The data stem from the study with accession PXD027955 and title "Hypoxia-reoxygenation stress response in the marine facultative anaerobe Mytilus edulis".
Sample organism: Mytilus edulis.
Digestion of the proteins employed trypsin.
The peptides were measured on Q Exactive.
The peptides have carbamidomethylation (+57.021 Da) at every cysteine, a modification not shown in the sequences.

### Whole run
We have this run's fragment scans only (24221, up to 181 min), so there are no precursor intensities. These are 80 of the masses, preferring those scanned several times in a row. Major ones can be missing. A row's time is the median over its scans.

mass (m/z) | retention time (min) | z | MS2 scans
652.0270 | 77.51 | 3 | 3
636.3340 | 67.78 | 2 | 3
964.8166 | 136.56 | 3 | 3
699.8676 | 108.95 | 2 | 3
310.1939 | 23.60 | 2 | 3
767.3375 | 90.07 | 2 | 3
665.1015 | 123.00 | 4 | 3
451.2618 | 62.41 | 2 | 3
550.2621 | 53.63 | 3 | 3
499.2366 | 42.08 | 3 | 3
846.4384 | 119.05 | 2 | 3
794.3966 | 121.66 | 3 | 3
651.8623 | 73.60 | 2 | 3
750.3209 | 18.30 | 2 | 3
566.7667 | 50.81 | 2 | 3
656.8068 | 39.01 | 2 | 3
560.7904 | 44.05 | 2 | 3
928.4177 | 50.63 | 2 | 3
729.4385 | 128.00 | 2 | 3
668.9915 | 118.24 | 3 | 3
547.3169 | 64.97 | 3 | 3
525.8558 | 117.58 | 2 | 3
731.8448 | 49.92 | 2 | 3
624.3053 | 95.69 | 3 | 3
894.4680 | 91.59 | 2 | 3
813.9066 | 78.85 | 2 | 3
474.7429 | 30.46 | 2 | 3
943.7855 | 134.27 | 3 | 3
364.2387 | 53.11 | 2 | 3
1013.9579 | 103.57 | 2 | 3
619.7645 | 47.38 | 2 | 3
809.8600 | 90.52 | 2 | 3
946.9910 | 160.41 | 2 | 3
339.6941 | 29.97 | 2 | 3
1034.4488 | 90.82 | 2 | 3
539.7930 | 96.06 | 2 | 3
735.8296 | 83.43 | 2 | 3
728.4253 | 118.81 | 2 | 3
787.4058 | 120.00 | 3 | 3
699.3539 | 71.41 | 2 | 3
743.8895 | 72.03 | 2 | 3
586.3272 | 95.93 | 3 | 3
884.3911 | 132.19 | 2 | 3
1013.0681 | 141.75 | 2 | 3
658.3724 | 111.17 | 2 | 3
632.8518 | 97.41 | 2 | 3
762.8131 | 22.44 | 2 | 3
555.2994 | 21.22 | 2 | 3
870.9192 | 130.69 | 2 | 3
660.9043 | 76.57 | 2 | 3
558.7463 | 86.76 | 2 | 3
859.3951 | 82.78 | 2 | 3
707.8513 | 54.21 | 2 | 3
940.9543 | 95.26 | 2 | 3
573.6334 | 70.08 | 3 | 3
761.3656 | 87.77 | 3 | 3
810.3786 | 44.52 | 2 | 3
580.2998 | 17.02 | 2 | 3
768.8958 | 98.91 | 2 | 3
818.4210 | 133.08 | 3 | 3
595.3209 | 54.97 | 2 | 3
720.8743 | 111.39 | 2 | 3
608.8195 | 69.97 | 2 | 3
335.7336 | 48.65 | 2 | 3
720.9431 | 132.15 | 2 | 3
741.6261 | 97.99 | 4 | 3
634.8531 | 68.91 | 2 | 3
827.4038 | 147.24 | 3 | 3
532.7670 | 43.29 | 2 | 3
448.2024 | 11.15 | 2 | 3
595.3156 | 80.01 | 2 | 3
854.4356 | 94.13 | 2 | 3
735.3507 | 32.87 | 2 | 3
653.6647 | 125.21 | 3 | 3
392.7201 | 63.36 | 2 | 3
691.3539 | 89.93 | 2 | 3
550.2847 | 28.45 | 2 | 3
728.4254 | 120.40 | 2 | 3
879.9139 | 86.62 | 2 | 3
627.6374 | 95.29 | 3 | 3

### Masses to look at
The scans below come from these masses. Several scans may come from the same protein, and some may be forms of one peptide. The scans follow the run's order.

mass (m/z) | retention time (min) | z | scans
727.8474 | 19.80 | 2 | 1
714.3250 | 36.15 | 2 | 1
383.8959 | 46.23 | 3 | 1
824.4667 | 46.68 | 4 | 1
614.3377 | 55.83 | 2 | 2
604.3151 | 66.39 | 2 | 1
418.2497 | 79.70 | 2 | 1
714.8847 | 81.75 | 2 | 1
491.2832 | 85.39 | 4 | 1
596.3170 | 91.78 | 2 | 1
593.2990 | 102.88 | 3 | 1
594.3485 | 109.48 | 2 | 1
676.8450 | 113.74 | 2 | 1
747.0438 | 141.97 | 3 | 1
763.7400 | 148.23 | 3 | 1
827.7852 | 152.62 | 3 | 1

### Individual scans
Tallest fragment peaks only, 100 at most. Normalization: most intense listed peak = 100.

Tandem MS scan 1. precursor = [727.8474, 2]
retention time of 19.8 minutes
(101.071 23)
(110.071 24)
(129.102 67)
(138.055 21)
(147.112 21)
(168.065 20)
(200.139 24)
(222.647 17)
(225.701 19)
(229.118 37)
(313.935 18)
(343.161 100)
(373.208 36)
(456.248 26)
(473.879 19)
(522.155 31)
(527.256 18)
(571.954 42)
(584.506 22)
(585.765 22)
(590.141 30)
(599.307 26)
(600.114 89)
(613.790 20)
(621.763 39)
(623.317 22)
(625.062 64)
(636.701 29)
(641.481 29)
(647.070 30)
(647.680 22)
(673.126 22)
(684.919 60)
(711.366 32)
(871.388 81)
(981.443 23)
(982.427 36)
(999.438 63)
Rank 1: LDNLQTENHNEK, 0.99
Assignments:
- 147.112: y1
- 527.256: y4
- 871.388: y7
- 999.438: y8
- 613.790: y10^2+
- 229.118: b2
- 343.161: b3
- 456.248: b4
- 129.102: y1-H2O
- 981.443: y8-H2O
- 982.427: y8-NH3
- 101.071: imm. Q
- 110.071: imm. H

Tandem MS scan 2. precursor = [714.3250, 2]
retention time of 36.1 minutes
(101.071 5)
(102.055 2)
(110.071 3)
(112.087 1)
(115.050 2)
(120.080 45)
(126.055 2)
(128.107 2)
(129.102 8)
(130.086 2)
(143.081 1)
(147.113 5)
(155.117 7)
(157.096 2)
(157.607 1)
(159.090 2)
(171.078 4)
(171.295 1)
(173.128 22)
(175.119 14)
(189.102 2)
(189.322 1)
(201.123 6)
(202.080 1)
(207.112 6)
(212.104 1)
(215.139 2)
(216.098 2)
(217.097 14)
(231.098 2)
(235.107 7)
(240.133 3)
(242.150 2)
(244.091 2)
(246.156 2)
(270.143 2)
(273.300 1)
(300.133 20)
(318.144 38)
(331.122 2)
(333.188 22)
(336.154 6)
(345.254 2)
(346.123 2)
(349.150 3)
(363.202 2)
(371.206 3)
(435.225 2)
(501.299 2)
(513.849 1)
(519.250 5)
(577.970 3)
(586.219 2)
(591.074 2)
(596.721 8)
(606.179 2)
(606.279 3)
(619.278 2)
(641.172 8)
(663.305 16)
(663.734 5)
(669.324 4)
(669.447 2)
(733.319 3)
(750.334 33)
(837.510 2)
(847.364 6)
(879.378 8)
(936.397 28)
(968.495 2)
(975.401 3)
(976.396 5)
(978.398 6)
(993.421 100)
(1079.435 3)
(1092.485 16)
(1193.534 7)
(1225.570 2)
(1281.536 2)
Rank 1: FSTVGGESGSADSAR, 0.99
Assignments:
- 175.119: y1
- 246.156: y2
- 333.188: y3
- 519.250: y5
- 606.279: y6
- 663.305: y7
- 750.334: y8
- 879.378: y9
- 936.397: y10
- 993.421: y11
- 1092.485: y12
- 1193.534: y13
- 235.107: b2
- 336.154: b3
- 435.225: b4
- 975.401: y11-H2O
- 976.396: y11-NH3
- 217.097: b2-H2O
- 318.144: b3-H2O
- 207.112: a2
- 115.050: internal-GG
- 129.102: internal-VG-CO
- 157.096: internal-VG
- 173.128: internal-TV-CO
- 201.123: internal-TV
- 216.098: internal-GSA
- 244.091: internal-GGE
- 331.122: internal-GGES
- 102.055: imm. E
- 112.087: imm. R-NH3
- 120.080: imm. F

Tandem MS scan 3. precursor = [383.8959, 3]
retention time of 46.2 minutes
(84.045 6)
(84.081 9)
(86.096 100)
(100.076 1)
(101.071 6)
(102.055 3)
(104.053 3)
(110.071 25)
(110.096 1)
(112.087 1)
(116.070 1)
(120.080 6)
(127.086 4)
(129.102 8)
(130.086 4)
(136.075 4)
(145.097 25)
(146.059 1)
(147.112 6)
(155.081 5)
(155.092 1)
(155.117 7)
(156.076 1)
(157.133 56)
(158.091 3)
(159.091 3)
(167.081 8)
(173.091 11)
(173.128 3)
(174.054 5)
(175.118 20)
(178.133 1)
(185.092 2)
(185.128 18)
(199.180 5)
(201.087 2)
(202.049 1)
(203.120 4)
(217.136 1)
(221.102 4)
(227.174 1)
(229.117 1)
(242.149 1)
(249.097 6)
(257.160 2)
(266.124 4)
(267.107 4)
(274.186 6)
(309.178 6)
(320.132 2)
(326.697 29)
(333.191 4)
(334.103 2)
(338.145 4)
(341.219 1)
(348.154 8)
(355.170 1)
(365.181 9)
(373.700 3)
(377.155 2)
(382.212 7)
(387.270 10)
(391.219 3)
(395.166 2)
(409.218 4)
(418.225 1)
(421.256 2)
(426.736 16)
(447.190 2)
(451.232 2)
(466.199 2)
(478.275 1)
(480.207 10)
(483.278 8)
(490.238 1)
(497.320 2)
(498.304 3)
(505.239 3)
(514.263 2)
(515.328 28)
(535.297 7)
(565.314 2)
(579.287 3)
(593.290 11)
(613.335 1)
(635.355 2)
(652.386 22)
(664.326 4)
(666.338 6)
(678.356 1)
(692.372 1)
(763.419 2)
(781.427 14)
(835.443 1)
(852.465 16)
Rank 1: ALIAEHQLVR, 0.99
Assignments:
- 175.118: y1
- 274.186: y2
- 387.270: y3
- 515.328: y4
- 652.386: y5
- 326.697: y5^2+
- 781.427: y6
- 391.219: y6^2+
- 852.465: y7
- 426.736: y7^2+
- 483.278: y8^2+
- 185.128: b2
- 635.355: b6
- 158.091: y1-NH3
- 257.160: y2-NH3
- 497.320: y4-H2O
- 498.304: y4-NH3
- 835.443: y7-NH3
- 418.225: y7-NH3^2+
- 157.133: a2
- 173.091: internal-AE-CO
- 199.180: internal-LI-CO
- 201.087: internal-AE
- 227.174: internal-LI
- 242.149: internal-QL
- 249.097: internal-EH-H2O
- 266.124: internal-HQ
- 267.107: internal-EH
- 320.132: internal-AEH-H2O
- 338.145: internal-AEH
- 341.219: internal-QLV
- 377.155: internal-EHQ-H2O
- 395.166: internal-EHQ
- 466.199: internal-AEHQ
- 478.275: internal-HQLV
- 84.045: imm. E-H2O
- 86.096: imm. L/I
- 101.071: imm. Q
- 102.055: imm. E
- 110.071: imm. H
- 112.087: imm. R-NH3

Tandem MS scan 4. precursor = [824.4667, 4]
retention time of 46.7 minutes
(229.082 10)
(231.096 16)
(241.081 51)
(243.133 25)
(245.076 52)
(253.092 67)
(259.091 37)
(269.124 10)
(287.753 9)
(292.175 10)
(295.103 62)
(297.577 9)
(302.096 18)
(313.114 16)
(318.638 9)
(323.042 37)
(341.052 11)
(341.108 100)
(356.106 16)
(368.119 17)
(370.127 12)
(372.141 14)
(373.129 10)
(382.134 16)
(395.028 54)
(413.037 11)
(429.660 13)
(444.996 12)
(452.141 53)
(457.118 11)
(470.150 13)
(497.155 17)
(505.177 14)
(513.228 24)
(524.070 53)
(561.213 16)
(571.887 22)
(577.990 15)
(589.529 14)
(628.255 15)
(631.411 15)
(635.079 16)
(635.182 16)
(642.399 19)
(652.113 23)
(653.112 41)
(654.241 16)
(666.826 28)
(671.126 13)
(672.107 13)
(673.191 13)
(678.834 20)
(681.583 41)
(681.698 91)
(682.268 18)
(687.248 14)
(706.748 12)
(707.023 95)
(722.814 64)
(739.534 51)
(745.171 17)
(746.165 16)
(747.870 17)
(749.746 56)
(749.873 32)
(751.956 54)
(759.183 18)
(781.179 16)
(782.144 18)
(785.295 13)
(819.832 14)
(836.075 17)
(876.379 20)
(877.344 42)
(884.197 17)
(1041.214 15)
Rank 1: no reliable match

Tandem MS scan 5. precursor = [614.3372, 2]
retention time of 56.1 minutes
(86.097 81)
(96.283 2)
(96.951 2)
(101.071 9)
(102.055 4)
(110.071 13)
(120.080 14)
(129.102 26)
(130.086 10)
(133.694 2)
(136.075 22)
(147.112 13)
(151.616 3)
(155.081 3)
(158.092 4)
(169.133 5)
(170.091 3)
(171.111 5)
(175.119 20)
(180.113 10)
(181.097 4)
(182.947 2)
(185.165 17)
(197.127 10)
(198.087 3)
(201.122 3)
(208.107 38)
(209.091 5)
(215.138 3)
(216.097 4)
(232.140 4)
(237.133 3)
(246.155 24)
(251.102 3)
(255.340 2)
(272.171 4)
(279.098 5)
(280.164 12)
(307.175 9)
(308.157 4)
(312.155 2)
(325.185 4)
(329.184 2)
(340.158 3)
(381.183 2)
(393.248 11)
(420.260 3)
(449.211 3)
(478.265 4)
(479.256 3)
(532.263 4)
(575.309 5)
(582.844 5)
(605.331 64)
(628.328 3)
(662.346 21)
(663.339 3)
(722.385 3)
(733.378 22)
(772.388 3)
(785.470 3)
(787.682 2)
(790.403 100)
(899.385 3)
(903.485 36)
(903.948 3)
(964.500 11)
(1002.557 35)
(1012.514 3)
Rank 1: QPVIGASSIEAR, 0.99
Assignments:
- 175.119: y1
- 246.155: y2
- 575.309: y5
- 662.346: y6
- 733.378: y7
- 790.403: y8
- 903.485: y9
- 1002.557: y10
- 325.185: b3
- 158.092: y1-NH3
- 772.388: y8-H2O
- 208.107: b2-H2O
- 209.091: b2-NH3
- 307.175: b3-H2O
- 308.157: b3-NH3
- 420.260: b4-H2O
- 478.265: b5-NH3
- 722.385: b8-H2O
- 964.500: b10-H2O
- 101.071: a1
- 605.331: precursor-H2O^2+
- 169.133: internal-PV-CO
- 171.111: internal-IG
- 197.127: internal-PV
- 198.087: internal-GAS-H2O
- 201.122: internal-SI
- 216.097: internal-GAS
- 86.097: imm. L/I
- 102.055: imm. E

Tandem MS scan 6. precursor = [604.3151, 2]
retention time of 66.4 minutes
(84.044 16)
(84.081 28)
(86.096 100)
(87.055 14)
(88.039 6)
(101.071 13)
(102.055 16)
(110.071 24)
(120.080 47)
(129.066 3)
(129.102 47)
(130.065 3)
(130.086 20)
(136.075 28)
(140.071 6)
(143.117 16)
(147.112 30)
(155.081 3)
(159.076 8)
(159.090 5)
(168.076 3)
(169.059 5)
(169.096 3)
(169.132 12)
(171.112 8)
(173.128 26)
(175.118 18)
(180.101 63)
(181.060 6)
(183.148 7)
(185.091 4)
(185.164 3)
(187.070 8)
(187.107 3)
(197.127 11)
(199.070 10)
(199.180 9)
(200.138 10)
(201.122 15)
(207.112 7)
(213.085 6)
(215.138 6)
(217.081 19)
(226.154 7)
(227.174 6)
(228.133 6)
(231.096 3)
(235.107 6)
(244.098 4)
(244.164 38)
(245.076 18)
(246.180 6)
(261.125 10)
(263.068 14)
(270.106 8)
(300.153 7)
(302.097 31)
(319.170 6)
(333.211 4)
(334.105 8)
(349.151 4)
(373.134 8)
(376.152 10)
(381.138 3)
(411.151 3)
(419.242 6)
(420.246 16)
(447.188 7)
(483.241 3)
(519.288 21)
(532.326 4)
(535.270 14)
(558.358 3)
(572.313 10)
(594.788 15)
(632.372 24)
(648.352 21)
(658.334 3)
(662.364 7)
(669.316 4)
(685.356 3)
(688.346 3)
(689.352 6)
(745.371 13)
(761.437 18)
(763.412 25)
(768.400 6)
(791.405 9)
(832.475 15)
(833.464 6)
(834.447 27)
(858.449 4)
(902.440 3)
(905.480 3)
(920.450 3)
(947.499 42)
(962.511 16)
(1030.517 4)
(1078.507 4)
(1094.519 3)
Rank 1: LM[+15.9949]DALIDSSVK, 0.99
Assignments:
- 147.112: y1
- 246.180: y2
- 333.211: y3
- 420.246: y4
- 535.270: y5
- 648.352: y6
- 761.437: y7
- 832.475: y8
- 947.499: y9
- 261.125: b2
- 376.152: b3
- 447.188: b4
- 129.102: y1-H2O
- 130.086: y1-NH3
- 197.127: b2-CH4SO
- 572.313: precursor-CH4SO^2+
- 300.153: internal-DAL
- 334.105: internal-M[+15.9949]DA
- 84.081: imm. K-NH3
- 86.096: imm. L/I
- 88.039: imm. D
Apparently also in the isolation window: DEGAAMIVTGSR (2+, m/z 603.79): y1 175.118, b2 245.076, b3 302.097, y3 319.170, b4 373.134, y5 519.288, y6 632.372, y7 763.412, y8 834.447, y9 905.480

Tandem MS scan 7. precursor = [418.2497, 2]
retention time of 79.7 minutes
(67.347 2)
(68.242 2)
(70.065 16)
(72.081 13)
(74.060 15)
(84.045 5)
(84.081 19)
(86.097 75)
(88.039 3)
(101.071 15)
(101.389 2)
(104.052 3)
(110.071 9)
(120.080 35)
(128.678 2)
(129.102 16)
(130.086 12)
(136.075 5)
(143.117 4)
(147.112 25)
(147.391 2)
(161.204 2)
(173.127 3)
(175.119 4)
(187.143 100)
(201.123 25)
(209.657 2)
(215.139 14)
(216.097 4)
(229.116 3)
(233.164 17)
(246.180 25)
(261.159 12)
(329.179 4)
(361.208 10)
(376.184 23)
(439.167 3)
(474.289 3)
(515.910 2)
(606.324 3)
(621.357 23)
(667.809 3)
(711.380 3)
Rank 1: TLFIDVK, 0.98
Assignments:
- 147.112: y1
- 246.180: y2
- 361.208: y3
- 474.289: y4
- 621.357: y5
- 215.139: b2
- 129.102: y1-H2O
- 130.086: y1-NH3
- 74.060: a1
- 187.143: a2
- 201.123: internal-ID-CO
- 229.116: internal-ID
- 233.164: internal-LF-CO
- 261.159: internal-LF
- 376.184: internal-FID
- 72.081: imm. V
- 84.081: imm. K-NH3
- 86.097: imm. L/I
- 88.039: imm. D
- 120.080: imm. F

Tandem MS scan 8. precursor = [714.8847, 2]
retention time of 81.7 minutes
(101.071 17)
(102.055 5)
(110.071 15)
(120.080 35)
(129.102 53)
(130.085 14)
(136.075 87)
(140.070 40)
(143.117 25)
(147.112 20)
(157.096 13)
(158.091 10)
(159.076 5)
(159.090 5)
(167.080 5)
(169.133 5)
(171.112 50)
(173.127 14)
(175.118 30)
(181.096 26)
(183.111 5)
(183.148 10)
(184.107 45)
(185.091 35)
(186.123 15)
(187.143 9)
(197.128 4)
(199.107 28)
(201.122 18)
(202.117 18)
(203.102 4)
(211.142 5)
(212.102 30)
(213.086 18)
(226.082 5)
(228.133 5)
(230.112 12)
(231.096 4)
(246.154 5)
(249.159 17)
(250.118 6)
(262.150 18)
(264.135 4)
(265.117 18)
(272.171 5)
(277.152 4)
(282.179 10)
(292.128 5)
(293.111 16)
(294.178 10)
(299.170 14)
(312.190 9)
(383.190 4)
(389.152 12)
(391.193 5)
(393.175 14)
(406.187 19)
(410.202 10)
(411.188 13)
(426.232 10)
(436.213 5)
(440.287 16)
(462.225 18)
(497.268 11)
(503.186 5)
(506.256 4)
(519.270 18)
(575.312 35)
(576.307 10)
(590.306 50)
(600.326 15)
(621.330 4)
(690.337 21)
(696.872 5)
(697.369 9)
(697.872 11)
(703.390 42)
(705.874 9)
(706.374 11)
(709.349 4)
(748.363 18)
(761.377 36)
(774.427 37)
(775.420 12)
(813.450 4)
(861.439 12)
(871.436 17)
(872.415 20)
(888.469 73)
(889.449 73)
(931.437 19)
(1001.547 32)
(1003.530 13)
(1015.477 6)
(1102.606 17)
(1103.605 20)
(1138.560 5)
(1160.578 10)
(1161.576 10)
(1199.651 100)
Rank 1: QTPTINALAICAR, 0.70 or QTPTLNALAICAR, 0.30
Leucine and isoleucine cannot be told apart here.
Assignments (best match):
- 175.118: y1
- 246.154: y2
- 406.187: y3
- 519.270: y4
- 590.306: y5
- 703.390: y6
- 774.427: y7
- 888.469: y8
- 1001.547: y9
- 1102.606: y10
- 1199.651: y11
- 600.326: y11^2+
- 230.112: b2
- 158.091: y1-NH3
- 871.436: y8-NH3
- 212.102: b2-H2O
- 213.086: b2-NH3
- 410.202: b4-H2O
- 411.188: b4-NH3
- 709.349: b7-NH3
- 101.071: a1
- 202.117: a2
- 299.170: a3
- 705.874: precursor-H2O^2+
- 706.374: precursor-NH3^2+
- 294.178: internal-PTI-H2O
- 312.190: internal-PTI
- 426.232: internal-PTIN
- 497.268: internal-PTINA
- 1103.605: y10 13C

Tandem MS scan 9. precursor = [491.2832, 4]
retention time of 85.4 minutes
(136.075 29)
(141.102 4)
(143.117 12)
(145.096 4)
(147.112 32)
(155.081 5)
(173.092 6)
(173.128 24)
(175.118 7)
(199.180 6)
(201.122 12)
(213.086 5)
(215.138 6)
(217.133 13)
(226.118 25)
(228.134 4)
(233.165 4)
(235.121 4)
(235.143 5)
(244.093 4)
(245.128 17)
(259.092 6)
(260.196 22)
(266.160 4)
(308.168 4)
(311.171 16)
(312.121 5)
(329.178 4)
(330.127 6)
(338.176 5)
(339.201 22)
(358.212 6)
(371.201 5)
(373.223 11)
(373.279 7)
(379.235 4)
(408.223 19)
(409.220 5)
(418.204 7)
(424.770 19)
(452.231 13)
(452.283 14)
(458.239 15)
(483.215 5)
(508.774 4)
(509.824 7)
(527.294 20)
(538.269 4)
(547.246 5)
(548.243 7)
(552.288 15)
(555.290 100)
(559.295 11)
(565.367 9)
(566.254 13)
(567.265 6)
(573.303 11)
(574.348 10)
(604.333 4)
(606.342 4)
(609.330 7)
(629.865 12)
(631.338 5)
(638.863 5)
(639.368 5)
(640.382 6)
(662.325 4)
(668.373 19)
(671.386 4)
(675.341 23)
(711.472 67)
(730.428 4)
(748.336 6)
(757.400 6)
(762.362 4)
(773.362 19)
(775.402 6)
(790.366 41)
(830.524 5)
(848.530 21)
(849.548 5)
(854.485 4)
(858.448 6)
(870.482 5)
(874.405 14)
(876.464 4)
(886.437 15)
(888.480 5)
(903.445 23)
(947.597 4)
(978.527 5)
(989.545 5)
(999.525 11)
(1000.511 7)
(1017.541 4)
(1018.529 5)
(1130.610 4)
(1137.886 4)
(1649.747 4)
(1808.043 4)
Rank 1: EAKPFIEEAVHPQIIIK, 0.99
Assignments:
- 147.112: y1
- 260.196: y2
- 373.279: y3
- 711.472: y6
- 848.530: y7
- 424.770: y7^2+
- 947.597: y8
- 509.824: y9^2+
- 574.348: y10^2+
- 638.863: y11^2+
- 329.178: b3
- 573.303: b5
- 408.223: b7^2+
- 629.865: y11-H2O^2+
- 311.171: b3-H2O
- 555.290: b5-H2O
- 668.373: b6-H2O
- 173.092: a2
- 308.168: internal-AVH
- 330.127: internal-EEA
- 339.201: internal-PQI
- 358.212: internal-PFI
- 373.223: internal-KPF
- 452.283: internal-PQII
- 565.367: internal-PQIII
- 639.368: y11^2+ 13C

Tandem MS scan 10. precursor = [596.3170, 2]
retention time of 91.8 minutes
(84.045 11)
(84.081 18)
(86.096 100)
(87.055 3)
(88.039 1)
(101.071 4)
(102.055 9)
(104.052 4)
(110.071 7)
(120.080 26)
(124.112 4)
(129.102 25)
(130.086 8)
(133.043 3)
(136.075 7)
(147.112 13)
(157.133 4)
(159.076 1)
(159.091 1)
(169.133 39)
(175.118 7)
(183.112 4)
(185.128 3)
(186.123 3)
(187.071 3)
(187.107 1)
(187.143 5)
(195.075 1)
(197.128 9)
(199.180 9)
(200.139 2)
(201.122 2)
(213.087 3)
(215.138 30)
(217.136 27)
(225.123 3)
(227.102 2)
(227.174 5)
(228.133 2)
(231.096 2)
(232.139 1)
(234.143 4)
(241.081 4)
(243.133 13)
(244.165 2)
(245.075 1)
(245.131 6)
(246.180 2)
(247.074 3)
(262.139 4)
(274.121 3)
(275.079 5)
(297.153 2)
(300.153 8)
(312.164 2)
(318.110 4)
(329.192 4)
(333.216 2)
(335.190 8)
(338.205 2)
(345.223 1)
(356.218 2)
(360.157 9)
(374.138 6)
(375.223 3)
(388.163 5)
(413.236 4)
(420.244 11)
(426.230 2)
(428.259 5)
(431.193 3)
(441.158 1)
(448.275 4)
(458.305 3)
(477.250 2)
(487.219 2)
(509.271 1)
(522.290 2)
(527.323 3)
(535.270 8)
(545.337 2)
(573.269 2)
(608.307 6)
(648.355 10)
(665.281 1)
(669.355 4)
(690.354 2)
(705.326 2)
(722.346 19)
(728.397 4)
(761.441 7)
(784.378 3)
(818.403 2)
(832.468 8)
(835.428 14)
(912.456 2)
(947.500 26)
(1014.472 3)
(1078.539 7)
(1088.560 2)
Compared with scan 6, this peptide measures about 16.00 Da lighter. The peaks in common include scan 6's y2, y3, y4, y5, y6, y7, y8 and y9. Moved by the same mass: that scan's b2 to 245.131, b3 to 360.157, b4 to 431.193.
Rank 1: LMDALIDSSVK, 0.99
Assignments:
- 147.112: y1
- 246.180: y2
- 333.216: y3
- 420.244: y4
- 535.270: y5
- 648.355: y6
- 761.441: y7
- 832.468: y8
- 947.500: y9
- 1078.539: y10
- 245.131: b2
- 360.157: b3
- 431.193: b4
- 129.102: y1-H2O
- 130.086: y1-NH3
- 217.136: a2
- 300.153: internal-DAL
- 318.110: internal-MDA
- 413.236: internal-DALI
- 84.081: imm. K-NH3
- 86.096: imm. L/I
- 88.039: imm. D
- 104.052: imm. M

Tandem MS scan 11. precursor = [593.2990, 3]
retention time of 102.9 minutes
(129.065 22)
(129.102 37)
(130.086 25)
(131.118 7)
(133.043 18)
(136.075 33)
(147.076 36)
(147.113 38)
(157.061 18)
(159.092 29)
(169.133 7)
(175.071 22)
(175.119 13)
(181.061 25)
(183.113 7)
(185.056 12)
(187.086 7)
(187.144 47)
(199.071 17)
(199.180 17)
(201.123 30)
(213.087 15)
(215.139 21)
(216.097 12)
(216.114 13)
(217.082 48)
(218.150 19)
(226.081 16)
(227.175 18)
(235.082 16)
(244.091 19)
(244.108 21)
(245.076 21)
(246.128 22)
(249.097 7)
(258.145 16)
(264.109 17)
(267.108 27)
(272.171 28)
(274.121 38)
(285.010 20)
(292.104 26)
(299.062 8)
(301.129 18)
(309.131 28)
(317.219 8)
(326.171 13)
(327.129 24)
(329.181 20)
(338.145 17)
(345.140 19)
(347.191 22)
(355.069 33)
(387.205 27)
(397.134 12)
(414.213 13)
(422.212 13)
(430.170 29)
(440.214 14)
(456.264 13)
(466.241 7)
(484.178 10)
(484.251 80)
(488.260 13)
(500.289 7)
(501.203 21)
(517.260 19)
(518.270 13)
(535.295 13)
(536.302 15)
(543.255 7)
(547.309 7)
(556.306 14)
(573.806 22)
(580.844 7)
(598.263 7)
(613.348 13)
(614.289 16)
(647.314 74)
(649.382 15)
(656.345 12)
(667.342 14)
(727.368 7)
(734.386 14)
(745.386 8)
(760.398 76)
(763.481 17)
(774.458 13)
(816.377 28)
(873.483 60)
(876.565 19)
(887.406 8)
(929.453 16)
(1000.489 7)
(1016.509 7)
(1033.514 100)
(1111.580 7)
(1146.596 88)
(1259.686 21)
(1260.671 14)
Rank 1: SSNETILCLLYHEAK, 0.99
Assignments:
- 147.113: y1
- 218.150: y2
- 347.191: y3
- 484.251: y4
- 647.314: y5
- 760.398: y6
- 873.483: y7
- 1033.514: y8
- 517.260: y8^2+
- 1146.596: y9
- 573.806: y9^2+
- 1259.686: y10
- 175.071: b2
- 129.102: y1-H2O
- 130.086: y1-NH3
- 201.123: y2-NH3
- 329.181: y3-H2O
- 466.241: y4-H2O
- 157.061: b2-H2O
- 727.368: b7-H2O
- 147.076: a2
- 187.144: internal-TI-CO
- 199.180: internal-IL-CO
- 215.139: internal-TI
- 216.097: internal-NE-CO
- 226.081: internal-NE-H2O
- 227.175: internal-IL
- 244.091: internal-NE
- 246.128: internal-LC-CO
- 249.097: internal-HE-H2O
- 267.108: internal-HE
- 274.121: internal-LC
- 301.129: internal-YH
- 327.129: internal-NET-H2O
- 338.145: internal-HEA
- 345.140: internal-NET
- 387.205: internal-ILC
- 414.213: internal-LYH
- 430.170: internal-YHE
- 500.289: internal-ILCL
- 543.255: internal-LYHE
- 133.043: imm. C(cam)
- 136.075: imm. Y

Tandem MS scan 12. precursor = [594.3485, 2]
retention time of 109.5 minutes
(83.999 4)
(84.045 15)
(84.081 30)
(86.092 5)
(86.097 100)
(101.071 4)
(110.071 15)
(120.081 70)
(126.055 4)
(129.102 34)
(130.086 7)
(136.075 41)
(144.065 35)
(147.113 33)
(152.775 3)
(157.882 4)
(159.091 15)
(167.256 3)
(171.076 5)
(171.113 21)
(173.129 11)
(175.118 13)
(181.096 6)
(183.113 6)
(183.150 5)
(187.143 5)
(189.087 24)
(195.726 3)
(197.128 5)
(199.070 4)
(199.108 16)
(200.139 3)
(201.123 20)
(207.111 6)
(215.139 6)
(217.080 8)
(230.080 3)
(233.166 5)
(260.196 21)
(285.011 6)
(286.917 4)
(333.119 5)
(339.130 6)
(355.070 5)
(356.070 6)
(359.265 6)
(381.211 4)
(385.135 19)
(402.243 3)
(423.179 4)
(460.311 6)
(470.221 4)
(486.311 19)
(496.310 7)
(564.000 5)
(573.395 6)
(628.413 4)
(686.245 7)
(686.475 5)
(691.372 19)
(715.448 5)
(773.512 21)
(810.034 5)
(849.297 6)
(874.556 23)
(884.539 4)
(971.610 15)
Rank 1: DTPTSLLTVLK, 0.99
Assignments:
- 147.113: y1
- 260.196: y2
- 359.265: y3
- 460.311: y4
- 573.395: y5
- 686.475: y6
- 773.512: y7
- 874.556: y8
- 971.610: y9
- 486.311: y9^2+
- 217.080: b2
- 129.102: y1-H2O
- 130.086: y1-NH3
- 199.070: b2-H2O
- 189.087: a2
- 84.081: imm. K-NH3
- 86.097: imm. L/I

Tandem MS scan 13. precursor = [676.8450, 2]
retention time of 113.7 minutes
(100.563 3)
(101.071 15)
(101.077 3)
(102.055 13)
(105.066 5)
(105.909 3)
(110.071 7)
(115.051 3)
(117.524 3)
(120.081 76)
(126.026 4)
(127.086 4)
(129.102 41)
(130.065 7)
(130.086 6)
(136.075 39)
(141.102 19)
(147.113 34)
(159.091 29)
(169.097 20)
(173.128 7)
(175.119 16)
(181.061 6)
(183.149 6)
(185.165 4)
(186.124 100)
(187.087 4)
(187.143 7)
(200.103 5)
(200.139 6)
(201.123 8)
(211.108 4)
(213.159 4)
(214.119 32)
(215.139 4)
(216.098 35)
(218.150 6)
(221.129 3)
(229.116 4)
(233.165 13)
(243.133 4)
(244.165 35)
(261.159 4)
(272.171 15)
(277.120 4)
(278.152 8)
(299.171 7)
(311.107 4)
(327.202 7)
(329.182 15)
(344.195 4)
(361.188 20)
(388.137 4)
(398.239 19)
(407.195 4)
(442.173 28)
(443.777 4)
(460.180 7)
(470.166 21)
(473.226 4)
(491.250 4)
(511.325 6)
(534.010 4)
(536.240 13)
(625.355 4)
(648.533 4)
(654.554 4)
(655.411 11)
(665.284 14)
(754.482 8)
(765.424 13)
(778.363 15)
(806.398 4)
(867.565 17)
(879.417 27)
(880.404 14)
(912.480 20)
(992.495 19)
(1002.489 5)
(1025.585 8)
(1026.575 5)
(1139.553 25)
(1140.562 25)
Rank 1: NVFLTLEEEMK, 0.99
Assignments:
- 147.113: y1
- 278.152: y2
- 407.195: y3
- 536.240: y4
- 665.284: y5
- 778.363: y6
- 879.417: y7
- 992.495: y8
- 1139.553: y9
- 214.119: b2
- 361.188: b3
- 129.102: y1-H2O
- 130.086: y1-NH3
- 186.124: a2
- 388.137: internal-EEE
- 473.226: internal-TLEE
- 102.055: imm. E
- 120.081: imm. F
- 1140.562: y9 13C

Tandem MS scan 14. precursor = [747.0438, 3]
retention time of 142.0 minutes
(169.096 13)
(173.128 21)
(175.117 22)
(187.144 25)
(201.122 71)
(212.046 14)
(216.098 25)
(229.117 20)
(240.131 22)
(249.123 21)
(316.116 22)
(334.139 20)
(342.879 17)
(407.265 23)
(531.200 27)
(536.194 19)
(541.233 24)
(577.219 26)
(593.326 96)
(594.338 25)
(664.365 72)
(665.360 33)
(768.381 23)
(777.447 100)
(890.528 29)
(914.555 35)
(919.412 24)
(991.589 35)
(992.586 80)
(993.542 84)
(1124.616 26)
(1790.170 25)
Rank 1: SQDAEVGDGTTSVTLLAGEFLK with an M+1 precursor, 0.90
Assignments:
- 407.265: y3
- 593.326: y5
- 664.365: y6
- 777.447: y7
- 890.528: y8
- 991.589: y9
- 216.098: b2
- 531.200: b5
- 316.116: internal-DAE
- 334.139: internal-GEF
- 992.586: y9 13C

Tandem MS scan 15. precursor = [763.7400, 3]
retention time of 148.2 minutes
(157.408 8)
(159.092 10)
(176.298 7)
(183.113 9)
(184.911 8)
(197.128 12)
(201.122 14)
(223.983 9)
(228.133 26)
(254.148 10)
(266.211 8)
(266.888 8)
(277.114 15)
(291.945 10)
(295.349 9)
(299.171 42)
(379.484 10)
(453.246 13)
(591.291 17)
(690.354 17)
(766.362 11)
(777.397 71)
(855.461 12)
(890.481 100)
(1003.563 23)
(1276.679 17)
Rank 1: INAITAAAEASCLILSVDETVK, 0.90
Assignments:
- 591.291: y5
- 777.397: y7
- 890.481: y8
- 1003.563: y9
- 1276.679: y11
- 228.133: b2
- 299.171: b3
- 855.461: b9
- 183.113: internal-LS-H2O
- 201.122: internal-LS

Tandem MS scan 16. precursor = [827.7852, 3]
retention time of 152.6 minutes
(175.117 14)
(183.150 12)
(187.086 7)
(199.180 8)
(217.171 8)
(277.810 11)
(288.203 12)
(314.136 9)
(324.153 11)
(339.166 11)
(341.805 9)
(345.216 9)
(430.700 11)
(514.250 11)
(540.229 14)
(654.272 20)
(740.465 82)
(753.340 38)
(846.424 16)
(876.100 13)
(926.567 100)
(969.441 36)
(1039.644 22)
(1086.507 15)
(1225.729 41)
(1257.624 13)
Rank 1: GLPPESENVFSVWLVSPLLELR, 0.90
Assignments:
- 175.117: y1
- 288.203: y2
- 740.465: y6
- 926.567: y8
- 1039.644: y9
- 1225.729: y10
- 314.136: internal-PES
- 324.153: internal-PPE
- 540.229: internal-PPESE
- 654.272: internal-PPESEN

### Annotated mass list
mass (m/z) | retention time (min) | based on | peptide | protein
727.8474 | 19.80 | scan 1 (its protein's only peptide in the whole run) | LDNLQTENHNEK | CCKAR (A0A8S3V0L9) (rests on one peptide)
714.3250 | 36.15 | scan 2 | FSTVGGESGSADSAR | KatE (A0A8S3TUD7)
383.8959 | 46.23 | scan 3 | ALIAEHQLVR | TROVE2 (A0A8S3SBJ0)
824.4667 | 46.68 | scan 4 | no label | -
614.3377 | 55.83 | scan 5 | QPVIGASSIEAR | TROVE2 (A0A8S3SBJ0)
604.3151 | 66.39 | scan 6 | LM[+15.9949]DALIDSSVK | ABCG8 (A0A8S3SLC7)
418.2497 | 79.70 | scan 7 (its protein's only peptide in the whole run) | TLFIDVK | CARD domain-containing protein (A0A8S3RME3) (rests on one peptide)
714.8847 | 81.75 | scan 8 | QTPTINALAICAR (I or L uncertain) | TROVE2 (A0A8S3SBJ0)
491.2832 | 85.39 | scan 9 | EAKPFIEEAVHPQIIIK | T-complex protein 1 subunit eta (A0A8S3SY81)
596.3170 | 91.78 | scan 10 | LMDALIDSSVK | ABCG8 (A0A8S3SLC7)
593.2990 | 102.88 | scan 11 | SSNETILCLLYHEAK | ABCG8 (A0A8S3SLC7)
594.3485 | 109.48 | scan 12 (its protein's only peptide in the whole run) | DTPTSLLTVLK | Gephyrin (A0A8S3VL79) (rests on one peptide)
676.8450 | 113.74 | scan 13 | NVFLTLEEEMK | ABCG8 (A0A8S3SLC7)
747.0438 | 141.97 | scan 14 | SQDAEVGDGTTSVTLLAGEFLK with an M+1 precursor | T-complex protein 1 subunit eta (A0A8S3SY81)
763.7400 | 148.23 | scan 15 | INAITAAAEASCLILSVDETVK | T-complex protein 1 subunit eta (A0A8S3SY81)
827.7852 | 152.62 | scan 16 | GLPPESENVFSVWLVSPLLELR | ABCG8 (A0A8S3SLC7)

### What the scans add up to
- Scans 3, 5 and 8: 3 peptides of TROVE2 (MEDL_31790, A0A8S3SBJ0). These scans cover residues 107-119, 264-273 and 401-412 of its 640 residues.
- Scans 6, 10, 11, 13 and 16: 4 peptides of ABCG8 (MEDL_32609, A0A8S3SLC7). These scans cover residues 701-722, 763-773, 783-797 and 1363-1373 of its 1398 residues.
- Scans 9, 14 and 15: 3 peptides of T-complex protein 1 subunit eta (MEDL_37744, A0A8S3SY81). These scans cover residues 84-122 and 499-520 of its 542 residues.